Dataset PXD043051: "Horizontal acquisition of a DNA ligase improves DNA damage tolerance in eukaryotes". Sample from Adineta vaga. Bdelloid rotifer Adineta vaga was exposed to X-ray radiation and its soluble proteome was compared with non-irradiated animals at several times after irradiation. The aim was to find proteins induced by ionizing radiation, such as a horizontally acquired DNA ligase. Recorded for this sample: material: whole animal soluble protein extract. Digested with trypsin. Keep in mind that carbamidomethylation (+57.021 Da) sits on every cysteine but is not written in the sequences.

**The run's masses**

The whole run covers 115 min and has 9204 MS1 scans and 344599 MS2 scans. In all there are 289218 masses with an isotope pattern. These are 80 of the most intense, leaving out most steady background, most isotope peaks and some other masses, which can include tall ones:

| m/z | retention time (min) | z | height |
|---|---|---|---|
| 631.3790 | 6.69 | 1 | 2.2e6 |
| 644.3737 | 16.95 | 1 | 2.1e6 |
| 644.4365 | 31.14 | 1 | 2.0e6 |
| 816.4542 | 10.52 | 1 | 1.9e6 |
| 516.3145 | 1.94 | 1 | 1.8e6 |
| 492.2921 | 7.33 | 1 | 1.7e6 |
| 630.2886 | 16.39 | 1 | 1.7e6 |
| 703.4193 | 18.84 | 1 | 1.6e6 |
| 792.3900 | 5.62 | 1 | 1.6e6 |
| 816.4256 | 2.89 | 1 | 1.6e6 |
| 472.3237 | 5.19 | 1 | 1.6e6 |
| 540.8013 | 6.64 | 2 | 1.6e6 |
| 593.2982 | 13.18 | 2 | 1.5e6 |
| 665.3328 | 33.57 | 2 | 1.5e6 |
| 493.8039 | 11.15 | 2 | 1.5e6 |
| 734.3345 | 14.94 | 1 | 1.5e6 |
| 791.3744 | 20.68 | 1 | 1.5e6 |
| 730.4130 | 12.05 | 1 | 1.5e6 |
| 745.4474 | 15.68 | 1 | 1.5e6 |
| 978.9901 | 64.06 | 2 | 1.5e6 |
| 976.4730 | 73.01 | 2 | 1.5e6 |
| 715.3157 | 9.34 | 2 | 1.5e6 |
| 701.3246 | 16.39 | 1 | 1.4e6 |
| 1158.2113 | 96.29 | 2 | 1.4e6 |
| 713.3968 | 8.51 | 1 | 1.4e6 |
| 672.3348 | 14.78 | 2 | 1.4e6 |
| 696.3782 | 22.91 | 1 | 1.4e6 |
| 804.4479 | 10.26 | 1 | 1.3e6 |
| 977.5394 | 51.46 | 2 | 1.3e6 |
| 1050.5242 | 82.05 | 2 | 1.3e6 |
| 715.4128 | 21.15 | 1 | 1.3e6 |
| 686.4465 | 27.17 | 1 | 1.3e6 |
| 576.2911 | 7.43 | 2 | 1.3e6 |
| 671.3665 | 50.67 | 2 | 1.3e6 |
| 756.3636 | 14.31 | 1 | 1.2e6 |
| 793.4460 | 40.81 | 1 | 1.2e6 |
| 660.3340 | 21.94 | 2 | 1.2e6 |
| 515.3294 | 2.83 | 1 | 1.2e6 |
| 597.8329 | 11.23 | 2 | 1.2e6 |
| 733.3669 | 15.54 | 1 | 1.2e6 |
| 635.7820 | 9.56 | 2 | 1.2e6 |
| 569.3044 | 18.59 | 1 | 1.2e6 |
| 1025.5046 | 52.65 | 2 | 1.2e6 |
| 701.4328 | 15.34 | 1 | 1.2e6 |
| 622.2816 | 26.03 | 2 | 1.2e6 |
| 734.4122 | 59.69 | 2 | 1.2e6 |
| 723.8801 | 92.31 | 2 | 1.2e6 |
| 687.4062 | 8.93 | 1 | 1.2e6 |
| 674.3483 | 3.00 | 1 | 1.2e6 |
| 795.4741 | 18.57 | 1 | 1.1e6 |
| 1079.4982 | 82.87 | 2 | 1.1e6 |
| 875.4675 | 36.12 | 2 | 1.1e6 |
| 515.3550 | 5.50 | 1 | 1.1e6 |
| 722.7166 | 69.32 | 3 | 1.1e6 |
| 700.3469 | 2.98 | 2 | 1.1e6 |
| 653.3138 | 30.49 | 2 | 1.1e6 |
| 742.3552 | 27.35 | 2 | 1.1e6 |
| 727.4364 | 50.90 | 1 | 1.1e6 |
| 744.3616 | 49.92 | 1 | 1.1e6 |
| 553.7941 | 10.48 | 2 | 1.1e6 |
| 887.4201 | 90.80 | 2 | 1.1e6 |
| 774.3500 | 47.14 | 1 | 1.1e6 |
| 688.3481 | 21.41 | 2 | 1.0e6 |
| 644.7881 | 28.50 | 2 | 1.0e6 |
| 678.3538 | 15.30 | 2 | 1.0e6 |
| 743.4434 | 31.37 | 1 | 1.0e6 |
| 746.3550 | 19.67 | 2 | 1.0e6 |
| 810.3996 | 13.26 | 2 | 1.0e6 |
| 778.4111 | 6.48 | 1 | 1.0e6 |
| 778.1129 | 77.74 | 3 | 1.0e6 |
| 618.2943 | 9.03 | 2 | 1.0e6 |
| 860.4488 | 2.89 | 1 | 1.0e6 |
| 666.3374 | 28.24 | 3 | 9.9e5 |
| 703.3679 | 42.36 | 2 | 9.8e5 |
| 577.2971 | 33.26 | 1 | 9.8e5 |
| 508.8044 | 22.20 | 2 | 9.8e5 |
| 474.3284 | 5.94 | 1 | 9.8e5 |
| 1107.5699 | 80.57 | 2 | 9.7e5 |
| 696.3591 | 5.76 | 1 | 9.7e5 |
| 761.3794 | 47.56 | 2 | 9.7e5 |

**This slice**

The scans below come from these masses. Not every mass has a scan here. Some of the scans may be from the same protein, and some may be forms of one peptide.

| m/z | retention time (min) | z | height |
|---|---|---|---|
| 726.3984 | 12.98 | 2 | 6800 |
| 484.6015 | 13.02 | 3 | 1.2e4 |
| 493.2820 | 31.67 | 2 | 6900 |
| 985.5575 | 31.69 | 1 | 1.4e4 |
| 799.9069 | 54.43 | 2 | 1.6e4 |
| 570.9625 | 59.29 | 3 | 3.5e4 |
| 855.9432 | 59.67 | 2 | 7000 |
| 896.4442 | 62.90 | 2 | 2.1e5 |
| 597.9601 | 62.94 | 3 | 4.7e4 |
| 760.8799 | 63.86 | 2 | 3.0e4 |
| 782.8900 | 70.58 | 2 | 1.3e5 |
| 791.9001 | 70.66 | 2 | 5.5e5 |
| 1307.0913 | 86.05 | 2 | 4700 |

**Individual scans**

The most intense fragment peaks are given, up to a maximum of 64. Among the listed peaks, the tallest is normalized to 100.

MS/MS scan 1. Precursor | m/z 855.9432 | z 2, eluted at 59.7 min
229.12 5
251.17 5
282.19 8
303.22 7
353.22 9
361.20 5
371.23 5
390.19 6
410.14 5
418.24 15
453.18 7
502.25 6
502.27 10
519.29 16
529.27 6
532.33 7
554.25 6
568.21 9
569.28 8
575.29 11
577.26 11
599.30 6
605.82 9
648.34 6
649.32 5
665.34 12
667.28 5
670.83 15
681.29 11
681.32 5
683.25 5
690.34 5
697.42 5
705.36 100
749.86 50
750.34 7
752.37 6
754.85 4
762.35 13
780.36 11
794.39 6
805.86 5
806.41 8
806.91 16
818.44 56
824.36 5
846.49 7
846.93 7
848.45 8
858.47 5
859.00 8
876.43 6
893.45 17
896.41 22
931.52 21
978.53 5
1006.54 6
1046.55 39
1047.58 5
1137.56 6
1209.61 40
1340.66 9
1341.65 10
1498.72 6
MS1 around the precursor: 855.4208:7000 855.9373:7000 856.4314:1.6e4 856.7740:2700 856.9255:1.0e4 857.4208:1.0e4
Labelled peaks: {"y2 +RK": 303.22, "y3 +D": 418.24, "y4 +T": 519.29, "y5 +E": 648.34, "y6 +G": 705.36, "y7 +I": 818.44, "y8 +L": 931.52, "y9 +D": 1046.55, "y10 +Y": 1209.61, "y11 +M": 1340.66, "y11++": 670.83, "y13 +SA": 1498.72, "y13++": 749.86, "y14++ +I": 806.41, "b4": 371.23, "b5 +M": 502.27, "b6 +Y": 665.34, "b7 +D": 780.36, "b8 +L": 893.45, "b9 +I": 1006.54, "b4-H2O": 353.22, "b7-H2O": 762.35, "a7": 752.37, "a9": 978.53, "prec-H2O++": 846.93, "internal-DL": 229.12, "internal-MYD": 410.14, "internal-SAMY": 453.18}
Hits:
1) VISAMYDLIGETDRK [secure, 99%]

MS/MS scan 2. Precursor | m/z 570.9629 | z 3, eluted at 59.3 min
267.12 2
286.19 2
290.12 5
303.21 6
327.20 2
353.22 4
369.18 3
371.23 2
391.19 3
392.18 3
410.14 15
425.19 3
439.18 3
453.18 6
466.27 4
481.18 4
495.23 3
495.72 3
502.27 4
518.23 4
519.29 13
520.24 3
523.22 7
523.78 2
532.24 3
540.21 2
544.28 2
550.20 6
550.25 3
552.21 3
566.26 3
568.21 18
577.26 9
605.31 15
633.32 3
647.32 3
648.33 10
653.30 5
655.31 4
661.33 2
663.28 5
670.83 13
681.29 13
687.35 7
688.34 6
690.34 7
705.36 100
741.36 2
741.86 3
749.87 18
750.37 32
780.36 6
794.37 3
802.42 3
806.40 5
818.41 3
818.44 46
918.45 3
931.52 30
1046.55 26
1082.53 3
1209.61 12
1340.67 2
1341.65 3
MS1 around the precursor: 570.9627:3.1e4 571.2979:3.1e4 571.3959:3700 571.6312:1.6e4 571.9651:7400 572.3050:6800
Same neutral mass as scan 1, in a different charge state and at about the same time. The peaks in common include scan 1's y7, y8, y9, y10, y11, y11++, y13++ and y14++.
Labelled peaks: {"y2 +RK": 303.21, "y4 +TD": 519.29, "y5 +E": 648.33, "y6 +G": 705.36, "y7 +I": 818.44, "y8 +L": 931.52, "y8++": 466.27, "y9 +D": 1046.55, "y9++": 523.78, "y10 +Y": 1209.61, "y10++": 605.31, "y11 +M": 1340.67, "y11++": 670.83, "y13++ +SA": 749.87, "y14++ +I": 806.40, "b4": 371.23, "b5 +M": 502.27, "b7 +YD": 780.36, "y2-NH3": 286.19, "y6-H2O": 687.35, "y6-NH3": 688.34, "y13-NH3++": 741.36, "b4-H2O": 353.22, "b6-H2O": 647.32, "internal-SAM": 290.12, "internal-YDL": 392.18, "internal-MYD": 410.14, "internal-SAMY": 453.18, "internal-AMYD": 481.18, "internal-MYDL": 523.22, "y13-NH3++ M+1": 741.86, "y13++ M+1": 750.37}
Hits:
1) VISAMYDLIGETDRK [secure, 99%]

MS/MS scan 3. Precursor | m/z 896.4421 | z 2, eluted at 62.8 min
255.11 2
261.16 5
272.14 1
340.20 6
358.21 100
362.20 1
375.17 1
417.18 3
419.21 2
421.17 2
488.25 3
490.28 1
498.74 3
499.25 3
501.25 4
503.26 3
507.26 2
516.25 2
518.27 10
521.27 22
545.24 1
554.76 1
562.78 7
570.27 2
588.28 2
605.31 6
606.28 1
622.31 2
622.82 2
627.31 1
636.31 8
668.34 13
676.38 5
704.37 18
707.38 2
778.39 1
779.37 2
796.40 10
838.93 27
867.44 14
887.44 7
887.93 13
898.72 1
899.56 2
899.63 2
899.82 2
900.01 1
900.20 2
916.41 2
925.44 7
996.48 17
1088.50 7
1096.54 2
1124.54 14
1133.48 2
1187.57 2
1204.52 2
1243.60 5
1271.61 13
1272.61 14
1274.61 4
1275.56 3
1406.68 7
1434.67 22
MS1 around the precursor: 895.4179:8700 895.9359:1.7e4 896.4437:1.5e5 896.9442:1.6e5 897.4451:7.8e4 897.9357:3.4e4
Labelled peaks: {"y3 +GGK": 261.16, "y4 +P": 358.21, "y5 +Y": 521.27, "y6 +F": 668.34, "y7 +Q": 796.40, "y8 +E": 925.44, "y9 +Y": 1088.50, "y10 +V": 1187.57, "y11 +S": 1274.61, "y14++ +RFV": 838.93, "b2 +DR": 272.14, "b3 +F": 419.21, "b4 +V": 518.27, "b5 +S": 605.31, "b6 +V": 704.37, "b7 +Y": 867.44, "b8 +E": 996.48, "b8++": 498.74, "b9 +Q": 1124.54, "b9++": 562.78, "b10 +F": 1271.61, "b10++": 636.31, "b11 +Y": 1434.67, "y4-H2O": 340.20, "y7-NH3": 779.37, "b2-NH3": 255.11, "b4-NH3": 501.25, "b5-NH3": 588.28, "b10-H2O++": 627.31, "a4": 490.28, "a6": 676.38, "a9": 1096.54, "a10": 1243.60, "a11": 1406.68, "prec-H2O++": 887.44, "prec-NH3++": 887.93, "internal-YEQ": 421.17, "b10 M+1": 1272.61}
Hits:
1) DRFVSVYEQFYPGGK [secure, 99%]

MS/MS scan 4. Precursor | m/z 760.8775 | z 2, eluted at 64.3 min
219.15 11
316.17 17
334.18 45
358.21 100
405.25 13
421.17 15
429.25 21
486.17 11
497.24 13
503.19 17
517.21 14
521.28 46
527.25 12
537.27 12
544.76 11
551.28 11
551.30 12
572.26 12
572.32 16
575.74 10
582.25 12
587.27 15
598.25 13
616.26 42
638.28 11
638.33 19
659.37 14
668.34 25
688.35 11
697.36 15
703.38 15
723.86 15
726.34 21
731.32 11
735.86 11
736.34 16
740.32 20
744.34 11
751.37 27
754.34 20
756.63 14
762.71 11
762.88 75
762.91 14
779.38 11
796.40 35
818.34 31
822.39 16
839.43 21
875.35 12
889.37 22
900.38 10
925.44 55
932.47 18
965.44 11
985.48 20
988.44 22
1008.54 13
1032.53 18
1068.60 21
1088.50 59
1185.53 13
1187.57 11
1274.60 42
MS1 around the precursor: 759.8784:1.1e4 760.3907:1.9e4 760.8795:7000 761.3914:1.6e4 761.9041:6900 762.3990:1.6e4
Relative to scan 3, the neutral mass is about 271.13 Da lighter. Shared peaks include scan 3's y4, y5, y6, y7, y8, y9, y10 and y11. Shifted by that mass: that scan's b5 to 334.18 (b3 here).
Labelled peaks: {"y4": 358.21, "y5 +Y": 521.28, "y6 +F": 668.34, "y7 +Q": 796.40, "y8 +E": 925.44, "y9 +Y": 1088.50, "y9++": 544.76, "y10 +V": 1187.57, "y11 +S": 1274.60, "b3 +FVS": 334.18, "y7-NH3": 779.38, "b3-H2O": 316.17, "a2": 219.15, "internal-YEQ": 421.17}
Hits:
1) FVSVYEQFYPGGK [secure, 99%]

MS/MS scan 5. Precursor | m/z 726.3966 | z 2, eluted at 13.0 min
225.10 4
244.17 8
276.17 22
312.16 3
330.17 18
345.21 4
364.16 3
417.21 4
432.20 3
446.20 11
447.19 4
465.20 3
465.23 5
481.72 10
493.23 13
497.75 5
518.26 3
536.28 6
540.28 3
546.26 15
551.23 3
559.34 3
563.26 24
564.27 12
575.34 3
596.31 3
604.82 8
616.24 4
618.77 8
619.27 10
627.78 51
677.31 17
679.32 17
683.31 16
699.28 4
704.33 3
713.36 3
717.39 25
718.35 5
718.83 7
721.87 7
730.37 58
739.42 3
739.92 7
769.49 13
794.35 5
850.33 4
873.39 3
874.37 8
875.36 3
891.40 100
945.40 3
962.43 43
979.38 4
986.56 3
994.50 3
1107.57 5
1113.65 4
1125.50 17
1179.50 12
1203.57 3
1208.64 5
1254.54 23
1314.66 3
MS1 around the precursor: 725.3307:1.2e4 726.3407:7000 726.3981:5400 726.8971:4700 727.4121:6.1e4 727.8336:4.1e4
Labelled peaks: {"y2 +PK": 244.17, "y3 +T": 345.21, "y7": 769.49, "y10 +KTD": 1113.65, "b2 +HS": 225.10, "b6": 683.31, "b9 +PTI": 994.50, "b9++": 497.75, "b10 +L": 1107.57, "b11 +T": 1208.64, "b11++": 604.82, "b8-H2O++": 432.20, "b11-NH3++": 596.31, "prec-H2O++": 717.39}
Hits:
1) HSNKTDPTILTPK [secure, 98%]

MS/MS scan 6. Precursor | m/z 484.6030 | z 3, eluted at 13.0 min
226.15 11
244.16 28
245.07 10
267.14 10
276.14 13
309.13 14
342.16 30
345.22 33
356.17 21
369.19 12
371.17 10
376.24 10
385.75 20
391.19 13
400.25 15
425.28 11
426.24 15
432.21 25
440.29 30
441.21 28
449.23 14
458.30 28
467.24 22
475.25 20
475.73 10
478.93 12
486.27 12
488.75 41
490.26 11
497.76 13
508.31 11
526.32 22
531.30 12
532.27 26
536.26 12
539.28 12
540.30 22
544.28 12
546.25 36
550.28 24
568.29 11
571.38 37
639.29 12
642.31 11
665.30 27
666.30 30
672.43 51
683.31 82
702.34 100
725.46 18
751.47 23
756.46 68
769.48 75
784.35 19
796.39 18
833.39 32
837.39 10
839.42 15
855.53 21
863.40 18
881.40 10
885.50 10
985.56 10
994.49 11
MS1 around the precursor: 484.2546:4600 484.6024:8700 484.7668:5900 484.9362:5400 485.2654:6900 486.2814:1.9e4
Same neutral mass as scan 5, in a different charge state and at about the same time. The peaks in common include that scan's b6, b9, b9++, y2, y3 and y7.
Labelled peaks: {"y2 +PK": 244.16, "y3 +T": 345.22, "y4 +L": 458.30, "y5 +I": 571.38, "y6 +T": 672.43, "y7 +P": 769.48, "y9 +TD": 985.56, "b4": 467.24, "b5 +T": 568.29, "b6 +D": 683.31, "b6++": 342.16, "b8 +PT": 881.40, "b8++": 441.21, "b9 +I": 994.49, "b9++": 497.76, "y4-H2O": 440.29, "y7-H2O": 751.47, "y7-H2O++": 376.24, "b4-H2O": 449.23, "b5-H2O": 550.28, "b6-H2O": 665.30, "b6-NH3": 666.30, "b8-H2O": 863.40, "b8-H2O++": 432.21, "b9-H2O++": 488.75, "prec-NH3+++": 478.93, "internal-PTIL": 425.28, "internal-PTILT": 526.32}
Hits:
1) HSNKTDPTILTPK [secure, 99%]

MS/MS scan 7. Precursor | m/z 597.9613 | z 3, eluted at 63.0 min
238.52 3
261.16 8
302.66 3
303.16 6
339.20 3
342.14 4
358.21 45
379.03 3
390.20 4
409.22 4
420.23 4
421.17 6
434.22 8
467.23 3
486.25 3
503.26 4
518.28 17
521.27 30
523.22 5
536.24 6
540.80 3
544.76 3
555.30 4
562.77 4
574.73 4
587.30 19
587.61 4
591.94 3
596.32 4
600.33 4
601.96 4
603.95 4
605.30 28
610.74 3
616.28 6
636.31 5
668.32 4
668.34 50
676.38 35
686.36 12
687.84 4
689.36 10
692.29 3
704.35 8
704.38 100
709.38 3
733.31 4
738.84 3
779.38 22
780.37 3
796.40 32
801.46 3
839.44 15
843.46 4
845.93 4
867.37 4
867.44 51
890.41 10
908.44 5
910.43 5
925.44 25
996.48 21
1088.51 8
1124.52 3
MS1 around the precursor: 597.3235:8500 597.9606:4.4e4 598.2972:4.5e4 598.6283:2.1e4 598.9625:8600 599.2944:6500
Same neutral mass as scan 3, in a different charge state and at about the same time. Recurring here: scan 3's b10++, y3, y4, y5, y6, y7, y8 and y9.
Labelled peaks: {"y3 +GGK": 261.16, "y4 +P": 358.21, "y5 +Y": 521.27, "y6 +F": 668.34, "y7 +Q": 796.40, "y8 +E": 925.44, "y9 +Y": 1088.51, "y9++": 544.76, "b4": 518.28, "b5 +S": 605.30, "b5++": 303.16, "b6 +V": 704.38, "b7 +Y": 867.44, "b7++": 434.22, "b8 +E": 996.48, "b9 +Q": 1124.52, "b9++": 562.77, "b10++ +F": 636.31, "y7-NH3": 779.38, "y9-NH3++": 536.24, "b5-H2O": 587.30, "b6-H2O": 686.36, "a6": 676.38, "a7": 839.44, "internal-YEQ": 421.17}
Hits:
1) DRFVSVYEQFYPGGK [secure, 99%]

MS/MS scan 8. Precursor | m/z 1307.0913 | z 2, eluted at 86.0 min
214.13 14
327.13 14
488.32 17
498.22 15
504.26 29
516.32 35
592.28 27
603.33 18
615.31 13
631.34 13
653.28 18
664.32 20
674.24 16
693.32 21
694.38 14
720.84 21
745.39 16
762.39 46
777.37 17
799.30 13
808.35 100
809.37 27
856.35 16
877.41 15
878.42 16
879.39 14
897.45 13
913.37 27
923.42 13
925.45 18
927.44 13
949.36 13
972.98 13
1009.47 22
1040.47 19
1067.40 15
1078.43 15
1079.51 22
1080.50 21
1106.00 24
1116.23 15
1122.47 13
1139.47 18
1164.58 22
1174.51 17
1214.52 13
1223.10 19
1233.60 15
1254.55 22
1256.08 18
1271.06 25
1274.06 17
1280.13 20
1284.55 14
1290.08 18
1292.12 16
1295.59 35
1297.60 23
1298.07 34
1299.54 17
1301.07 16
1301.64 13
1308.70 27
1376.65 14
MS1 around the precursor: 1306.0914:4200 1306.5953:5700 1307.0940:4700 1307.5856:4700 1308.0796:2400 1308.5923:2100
Labelled peaks: {"y5": 592.28, "y6 +T": 693.32, "y7 +D": 808.35, "y10 +GTI": 1079.51, "b5": 516.32, "b6 +D": 631.34, "b8-H2O": 923.42, "prec-H2O++": 1298.07}
Hits:
1) LALAFDM[Oxidation]YDYNNSGTIDTNEMAK [favoured, 70%]
2) anything else [outside chance, 30%]

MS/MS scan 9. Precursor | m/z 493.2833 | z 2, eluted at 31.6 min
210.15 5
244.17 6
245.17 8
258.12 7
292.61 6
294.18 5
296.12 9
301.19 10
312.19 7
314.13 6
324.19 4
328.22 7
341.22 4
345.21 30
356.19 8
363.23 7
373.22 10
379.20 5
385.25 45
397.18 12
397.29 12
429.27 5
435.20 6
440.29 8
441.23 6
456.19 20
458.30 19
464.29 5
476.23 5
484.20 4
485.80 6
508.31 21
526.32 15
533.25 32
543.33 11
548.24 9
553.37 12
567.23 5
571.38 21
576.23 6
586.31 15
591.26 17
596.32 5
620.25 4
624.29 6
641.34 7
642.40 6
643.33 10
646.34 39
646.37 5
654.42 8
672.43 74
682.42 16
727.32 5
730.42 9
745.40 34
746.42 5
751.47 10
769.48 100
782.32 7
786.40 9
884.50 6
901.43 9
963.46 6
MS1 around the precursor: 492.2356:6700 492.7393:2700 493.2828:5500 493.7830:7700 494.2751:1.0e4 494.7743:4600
Against scan 5, this peptide measures about 466.23 Da lighter. Recurring here: scan 5's y2, y3 and y7. Shifted by that mass: scan 5's b10 to 641.34 (b6 here).
Labelled peaks: {"y2 +PK": 244.17, "y3 +T": 345.21, "y4 +L": 458.30, "y5 +I": 571.38, "y6 +T": 672.43, "y7 +P": 769.48, "y7++": 385.25, "y8 +D": 884.50, "b3 +TDP": 314.13, "b6 +TIL": 641.34, "y4-H2O": 440.29, "y5-H2O": 553.37, "y6-H2O": 654.42, "y7-H2O": 751.47, "b3-H2O": 296.12, "b4-H2O": 397.18, "internal-PTI-H2O": 294.18, "internal-PTI": 312.19, "internal-TIL": 328.22, "internal-TILT": 429.27, "internal-PTILT": 526.32}
Hits:
1) TDPTILTPK [secure, 99%]

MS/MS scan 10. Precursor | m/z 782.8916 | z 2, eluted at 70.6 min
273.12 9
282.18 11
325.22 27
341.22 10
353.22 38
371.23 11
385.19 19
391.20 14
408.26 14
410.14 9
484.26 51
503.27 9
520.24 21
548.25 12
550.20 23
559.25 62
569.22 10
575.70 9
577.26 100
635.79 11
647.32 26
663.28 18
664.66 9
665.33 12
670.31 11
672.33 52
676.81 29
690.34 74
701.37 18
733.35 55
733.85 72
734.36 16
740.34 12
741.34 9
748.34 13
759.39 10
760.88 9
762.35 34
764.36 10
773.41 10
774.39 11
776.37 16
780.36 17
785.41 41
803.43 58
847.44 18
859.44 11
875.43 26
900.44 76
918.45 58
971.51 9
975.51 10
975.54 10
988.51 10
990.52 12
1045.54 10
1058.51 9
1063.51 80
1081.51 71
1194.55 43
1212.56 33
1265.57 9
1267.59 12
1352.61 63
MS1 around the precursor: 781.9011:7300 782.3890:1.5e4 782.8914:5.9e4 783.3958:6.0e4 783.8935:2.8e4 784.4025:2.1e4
Relative to scan 2, this peptide measures about 146.10 Da lighter. The peaks in common include that scan's b4. Moved by the same mass, divided by the ion's charge: that scan's y9 to 900.44 (y8 here), y10 to 1063.51 (y9 here), y11 to 1194.55 (y10 here), y13++ to 676.81 (y12++ here), y14++ to 733.35 (y13++ here).
Labelled peaks: {"y3 +TDR": 391.20, "y4 +E": 520.24, "y5 +G": 577.26, "y6 +I": 690.34, "y7 +L": 803.43, "y8 +D[Dehydrated]": 900.44, "y9 +Y": 1063.51, "y10 +M": 1194.55, "y11 +A": 1265.57, "y12 +S": 1352.61, "y12++": 676.81, "y13++ +I": 733.35, "b4": 371.23, "b6 +MY": 665.33, "b7 +D[Dehydrated]": 762.35, "b8 +L": 875.43, "b9 +I": 988.51, "b10 +G": 1045.54, "y2-NH3": 273.12, "y5-H2O": 559.25, "y6-H2O": 672.33, "y7-H2O": 785.41, "b3-H2O": 282.18, "b4-H2O": 353.22, "b5-H2O": 484.26, "b6-H2O": 647.32, "a8": 847.44, "prec-NH3++": 774.39, "y13++ M+1": 733.85}
Hits:
1) VISAMYD[Dehydrated]LIGETDR [favoured, 65%]
2) VIS[Dehydrated]AMYDLIGETDR [outside chance, 10%]
3) anything else [outside chance, 25%]
The doubt is over which residue is modified.

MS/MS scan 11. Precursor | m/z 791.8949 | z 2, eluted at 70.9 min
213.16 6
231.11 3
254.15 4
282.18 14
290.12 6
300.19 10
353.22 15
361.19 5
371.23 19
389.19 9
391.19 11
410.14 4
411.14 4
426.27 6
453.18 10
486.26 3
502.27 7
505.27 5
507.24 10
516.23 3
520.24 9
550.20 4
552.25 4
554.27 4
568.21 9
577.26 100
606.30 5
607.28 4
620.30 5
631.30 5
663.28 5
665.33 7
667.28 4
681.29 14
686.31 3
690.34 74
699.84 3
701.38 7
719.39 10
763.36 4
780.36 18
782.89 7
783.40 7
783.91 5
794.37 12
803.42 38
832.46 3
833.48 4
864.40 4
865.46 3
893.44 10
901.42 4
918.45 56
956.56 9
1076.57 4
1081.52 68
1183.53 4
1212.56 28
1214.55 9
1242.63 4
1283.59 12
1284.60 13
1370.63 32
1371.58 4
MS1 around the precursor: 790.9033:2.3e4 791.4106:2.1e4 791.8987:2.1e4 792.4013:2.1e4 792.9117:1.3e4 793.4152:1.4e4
Relative to scan 2, this peptide measures about 128.09 Da lighter. The peaks in common include scan 2's b4, b5 and b7. Shifted by that mass: scan 2's y4 to 391.19 (y3 here), y5 to 520.24 (y4 here), y6 to 577.26 (y5 here), y7 to 690.34 (y6 here), y8 to 803.42 (y7 here).
Labelled peaks: {"y3 +TDR": 391.19, "y4 +E": 520.24, "y5 +G": 577.26, "y6 +I": 690.34, "y7 +L": 803.42, "y8 +D": 918.45, "y9 +Y": 1081.52, "y10 +M": 1212.56, "y11 +A": 1283.59, "y12 +S": 1370.63, "b2 +VI": 213.16, "b3 +S": 300.19, "b4 +A": 371.23, "b5 +M": 502.27, "b6 +Y": 665.33, "b7 +D": 780.36, "b8 +L": 893.44, "y8-NH3": 901.42, "b3-H2O": 282.18, "b4-H2O": 353.22, "prec-H2O++": 782.89, "internal-SAM": 290.12, "internal-MYD": 410.14, "internal-SAMY": 453.18, "y11 M+1": 1284.60}
Hits:
1) VISAMYDLIGETDR [secure, 99%]

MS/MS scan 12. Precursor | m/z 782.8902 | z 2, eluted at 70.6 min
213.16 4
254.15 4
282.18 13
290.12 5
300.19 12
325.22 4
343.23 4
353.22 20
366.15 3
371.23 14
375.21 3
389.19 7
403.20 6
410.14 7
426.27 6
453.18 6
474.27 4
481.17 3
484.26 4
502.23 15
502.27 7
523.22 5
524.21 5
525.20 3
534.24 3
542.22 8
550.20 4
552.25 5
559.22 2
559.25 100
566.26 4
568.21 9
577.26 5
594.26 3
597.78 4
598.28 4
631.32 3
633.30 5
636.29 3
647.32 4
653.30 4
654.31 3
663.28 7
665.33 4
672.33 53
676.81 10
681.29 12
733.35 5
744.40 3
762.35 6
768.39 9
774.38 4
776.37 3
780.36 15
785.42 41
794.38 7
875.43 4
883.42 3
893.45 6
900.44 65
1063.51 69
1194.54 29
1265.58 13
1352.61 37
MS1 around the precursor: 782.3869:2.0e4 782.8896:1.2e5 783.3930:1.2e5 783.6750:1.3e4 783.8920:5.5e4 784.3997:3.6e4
Against scan 11, the neutral mass is about 18.01 Da lighter. The peaks in common include scan 11's b2, b3, b4, b5, b6, b7 and b8. Moved by the same mass: scan 11's y4 to 502.23, y5 to 559.25, y6 to 672.33, y7 to 785.42, y8 to 900.44.
Labelled peaks: {"y4": 502.23, "y5 +G": 559.25, "y6 +I": 672.33, "y7 +L": 785.42, "y8 +D": 900.44, "y9 +Y": 1063.51, "y10 +M": 1194.54, "y10++": 597.78, "y11 +A": 1265.58, "y11++": 633.30, "y12 +S": 1352.61, "y12++": 676.81, "y13++ +I": 733.35, "b2 +VI": 213.16, "b3 +S": 300.19, "b4 +A": 371.23, "b5 +M": 502.27, "b6 +Y": 665.33, "b7 +D": 780.36, "b8 +L": 893.45, "y5-NH3": 542.22, "y7-NH3": 768.39, "y8-NH3": 883.42, "b3-H2O": 282.18, "b4-H2O": 353.22, "b5-H2O": 484.26, "b6-H2O": 647.32, "b7-H2O": 762.35, "b8-H2O": 875.43, "a4": 343.23, "a5": 474.27, "internal-SAM": 290.12, "internal-AMY": 366.15, "internal-ISAM": 403.20, "internal-MYD": 410.14, "internal-SAMY": 453.18, "internal-AMYD": 481.17, "internal-MYDL": 523.22, "y10++ M+1": 598.28}
Hits:
1) VISAMYDLIGET[Dehydrated]DR [uncertain, 55%]
2) VISAMYDLIGE[Dehydrated]TDR [outside chance, 25%]
3) VISAMYDLIGETD[Dehydrated]R [outside chance, 5%]
The doubt is over which residue is modified.

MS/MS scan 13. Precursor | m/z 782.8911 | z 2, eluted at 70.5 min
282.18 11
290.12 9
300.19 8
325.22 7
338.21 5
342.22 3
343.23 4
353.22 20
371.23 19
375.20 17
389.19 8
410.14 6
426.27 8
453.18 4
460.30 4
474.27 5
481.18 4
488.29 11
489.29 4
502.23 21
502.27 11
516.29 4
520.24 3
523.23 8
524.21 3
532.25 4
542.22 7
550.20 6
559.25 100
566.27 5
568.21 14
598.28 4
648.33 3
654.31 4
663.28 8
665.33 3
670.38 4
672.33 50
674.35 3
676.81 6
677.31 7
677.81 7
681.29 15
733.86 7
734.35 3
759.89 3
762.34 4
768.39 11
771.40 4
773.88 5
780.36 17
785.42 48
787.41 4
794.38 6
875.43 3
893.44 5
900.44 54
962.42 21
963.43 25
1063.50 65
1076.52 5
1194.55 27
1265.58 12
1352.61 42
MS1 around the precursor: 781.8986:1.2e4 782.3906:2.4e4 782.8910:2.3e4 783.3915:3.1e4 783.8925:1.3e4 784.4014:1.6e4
Labelled peaks: {"y4": 502.23, "y5 +G": 559.25, "y6 +I": 672.33, "y7 +L": 785.42, "y8 +D": 900.44, "y9 +Y": 1063.50, "y9++": 532.25, "y10 +M": 1194.55, "y11 +A": 1265.58, "y12 +S": 1352.61, "y12++": 676.81, "b3 +VIS": 300.19, "b4 +A": 371.23, "b5 +M": 502.27, "b6 +Y": 665.33, "b7 +D": 780.36, "b8 +L": 893.44, "y5-NH3": 542.22, "y7-NH3": 768.39, "b3-H2O": 282.18, "b4-H2O": 353.22, "b7-H2O": 762.34, "b8-H2O": 875.43, "a4": 343.23, "a5": 474.27, "prec-H2O++": 773.88, "internal-SAM": 290.12, "internal-AMYD": 481.18, "internal-MYDL": 523.23, "y12++ M+1": 677.31, "y12++ M+2": 677.81}
Hits:
1) VISAMYDLIGET[Dehydrated]DR [uncertain, 45%]
2) VISAMYDLIGETD[Dehydrated]R [outside chance, 25%]
3) VISAMYDLIGE[Dehydrated]TDR [outside chance, 20%]
The doubt is over which residue is modified.

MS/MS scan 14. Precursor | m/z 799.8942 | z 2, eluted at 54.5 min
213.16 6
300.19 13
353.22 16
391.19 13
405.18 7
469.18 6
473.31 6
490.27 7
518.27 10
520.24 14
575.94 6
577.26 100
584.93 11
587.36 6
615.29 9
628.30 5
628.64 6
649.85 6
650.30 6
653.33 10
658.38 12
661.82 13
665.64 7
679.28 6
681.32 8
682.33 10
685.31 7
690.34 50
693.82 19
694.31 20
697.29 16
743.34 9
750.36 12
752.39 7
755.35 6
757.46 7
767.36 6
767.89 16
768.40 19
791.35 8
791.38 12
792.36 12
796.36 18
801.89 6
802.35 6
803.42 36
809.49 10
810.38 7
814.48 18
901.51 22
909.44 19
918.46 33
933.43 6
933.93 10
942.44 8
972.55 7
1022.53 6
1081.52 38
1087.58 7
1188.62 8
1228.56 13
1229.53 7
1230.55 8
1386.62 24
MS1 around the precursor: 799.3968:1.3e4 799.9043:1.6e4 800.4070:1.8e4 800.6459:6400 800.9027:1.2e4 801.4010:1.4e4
Compared with scan 11, this peptide measures about 16.00 Da heavier. Recurring here: that scan's b3, y3, y4, y5, y6, y7, y8 and y9. Moved by the same mass: scan 11's b5 to 518.27, b6 to 681.32, b7 to 796.36, b8 to 909.44, y10 to 1228.56.
Labelled peaks: {"y3 +TDR": 391.19, "y4 +E": 520.24, "y5 +G": 577.26, "y6 +I": 690.34, "y7 +L": 803.42, "y8 +D": 918.46, "y9 +Y": 1081.52, "y10 +M[Oxidation]": 1228.56, "y11++ +A": 650.30, "y12 +S": 1386.62, "y12++": 693.82, "y13++ +I": 750.36, "b2 +VI": 213.16, "b3 +S": 300.19, "b5 +AM[Oxidation]": 518.27, "b6 +Y": 681.32, "b7 +D": 796.36, "b8 +L": 909.44, "b9 +I": 1022.53, "y12-CH4SO++": 661.82, "y12-NH3++": 685.31, "b4-H2O": 353.22, "a5": 490.27, "prec-CH4SO++": 767.89, "prec-NH3++": 791.38, "internal-SAM[Oxidation]Y": 469.18, "y12++ M+1": 694.31, "prec-CH4SO++ M+1": 768.40}
Hits:
1) VISAM[Oxidation]YDLIGETDR [secure, 99%]

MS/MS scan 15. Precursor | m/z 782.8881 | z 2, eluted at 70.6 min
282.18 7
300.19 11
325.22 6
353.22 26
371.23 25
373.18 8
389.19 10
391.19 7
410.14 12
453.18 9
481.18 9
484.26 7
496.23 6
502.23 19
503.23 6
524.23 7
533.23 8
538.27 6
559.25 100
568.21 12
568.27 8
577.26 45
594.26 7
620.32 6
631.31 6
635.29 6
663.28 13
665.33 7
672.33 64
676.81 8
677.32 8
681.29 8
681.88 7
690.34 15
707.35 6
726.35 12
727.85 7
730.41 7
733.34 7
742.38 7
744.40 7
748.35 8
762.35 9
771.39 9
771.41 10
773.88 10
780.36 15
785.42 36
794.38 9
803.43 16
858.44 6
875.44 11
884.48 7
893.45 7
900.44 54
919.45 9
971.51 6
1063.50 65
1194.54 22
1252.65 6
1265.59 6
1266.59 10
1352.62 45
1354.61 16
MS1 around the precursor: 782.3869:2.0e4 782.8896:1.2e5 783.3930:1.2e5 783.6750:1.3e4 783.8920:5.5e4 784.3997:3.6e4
Labelled peaks: none made
Hits: unknown

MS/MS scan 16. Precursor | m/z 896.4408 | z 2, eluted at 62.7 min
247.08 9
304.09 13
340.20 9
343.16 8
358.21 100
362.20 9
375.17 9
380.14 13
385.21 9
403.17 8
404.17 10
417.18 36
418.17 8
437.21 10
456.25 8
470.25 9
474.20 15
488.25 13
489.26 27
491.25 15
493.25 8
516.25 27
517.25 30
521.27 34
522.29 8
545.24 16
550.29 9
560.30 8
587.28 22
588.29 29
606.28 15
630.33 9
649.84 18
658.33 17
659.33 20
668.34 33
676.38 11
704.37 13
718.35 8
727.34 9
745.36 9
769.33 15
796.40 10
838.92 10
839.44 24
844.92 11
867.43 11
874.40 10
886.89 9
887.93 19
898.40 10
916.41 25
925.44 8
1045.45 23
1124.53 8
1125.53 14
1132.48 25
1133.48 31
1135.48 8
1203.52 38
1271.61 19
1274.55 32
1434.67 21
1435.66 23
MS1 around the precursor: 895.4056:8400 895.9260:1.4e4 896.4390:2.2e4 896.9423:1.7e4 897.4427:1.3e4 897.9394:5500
The same precursor as scan 3 and at about the same time. The peaks in common include scan 3's b10, b11, y4, y5, y6, y7, y8 and y14++.
Labelled peaks: {"y4": 358.21, "y5 +Y": 521.27, "y6 +F": 668.34, "y7 +Q": 796.40, "y8 +E": 925.44, "y14++": 838.92, "b6": 704.37, "b7 +Y": 867.43, "b9 +EQ": 1124.53, "b10 +F": 1271.61, "b11 +Y": 1434.67, "y4-H2O": 340.20, "b5-H2O": 587.28, "a7": 839.44, "prec-NH3++": 887.93, "b11 M+1": 1435.66}
Hits:
1) DRFVSVYEQFYPGGK [secure, 99%]

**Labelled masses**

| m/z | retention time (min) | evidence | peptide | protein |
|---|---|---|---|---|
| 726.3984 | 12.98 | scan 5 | HSNKTDPTILTPK | a variant or close relative of EF-hand domain-containing protein (A0A813V7W7) |
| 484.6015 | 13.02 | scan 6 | HSNKTDPTILTPK | a variant or close relative of EF-hand domain-containing protein (A0A813V7W7) |
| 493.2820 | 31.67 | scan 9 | TDPTILTPK | a variant or close relative of EF-hand domain-containing protein (A0A813V7W7) |
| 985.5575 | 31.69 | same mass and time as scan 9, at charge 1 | TDPTILTPK | a variant or close relative of EF-hand domain-containing protein (A0A813V7W7) |
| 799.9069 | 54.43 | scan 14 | VISAM[Oxidation]YDLIGETDR | a variant or close relative of EF-hand domain-containing protein (A0A813V7W7) |
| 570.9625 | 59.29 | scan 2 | VISAMYDLIGETDRK | a variant or close relative of EF-hand domain-containing protein (A0A813V7W7) |
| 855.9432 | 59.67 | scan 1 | VISAMYDLIGETDRK | a variant or close relative of EF-hand domain-containing protein (A0A813V7W7) |
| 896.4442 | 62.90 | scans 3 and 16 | DRFVSVYEQFYPGGK | a variant or close relative of EF-hand domain-containing protein (A0A813V7W7) |
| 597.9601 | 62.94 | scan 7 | DRFVSVYEQFYPGGK | a variant or close relative of EF-hand domain-containing protein (A0A813V7W7) |
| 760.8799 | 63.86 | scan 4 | FVSVYEQFYPGGK | a variant or close relative of EF-hand domain-containing protein (A0A813V7W7) |
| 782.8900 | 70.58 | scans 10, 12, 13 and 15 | VISAMYD[Dehydrated]LIGETDR (uncertain) | a variant or close relative of EF-hand domain-containing protein (A0A813V7W7), if the peptide is right |
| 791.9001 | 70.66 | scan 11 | VISAMYDLIGETDR | a variant or close relative of EF-hand domain-containing protein (A0A813V7W7) |
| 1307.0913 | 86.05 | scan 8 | LALAFDM[Oxidation]YDYNNSGTIDTNEMAK (uncertain) | a variant or close relative of EF-hand domain-containing protein (A0A813V7W7), if the peptide is right |

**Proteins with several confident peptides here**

- Scans 1, 2, 3, 4, 5, 6, 7, 9, 11, 12, 13, 14 and 16: 6 peptides of EF-hand domain-containing protein (EDS130_LOCUS6691, A0A813V7W7, Adineta ricciae) or of its close relatives. Scans 8 and 10 may belong here too.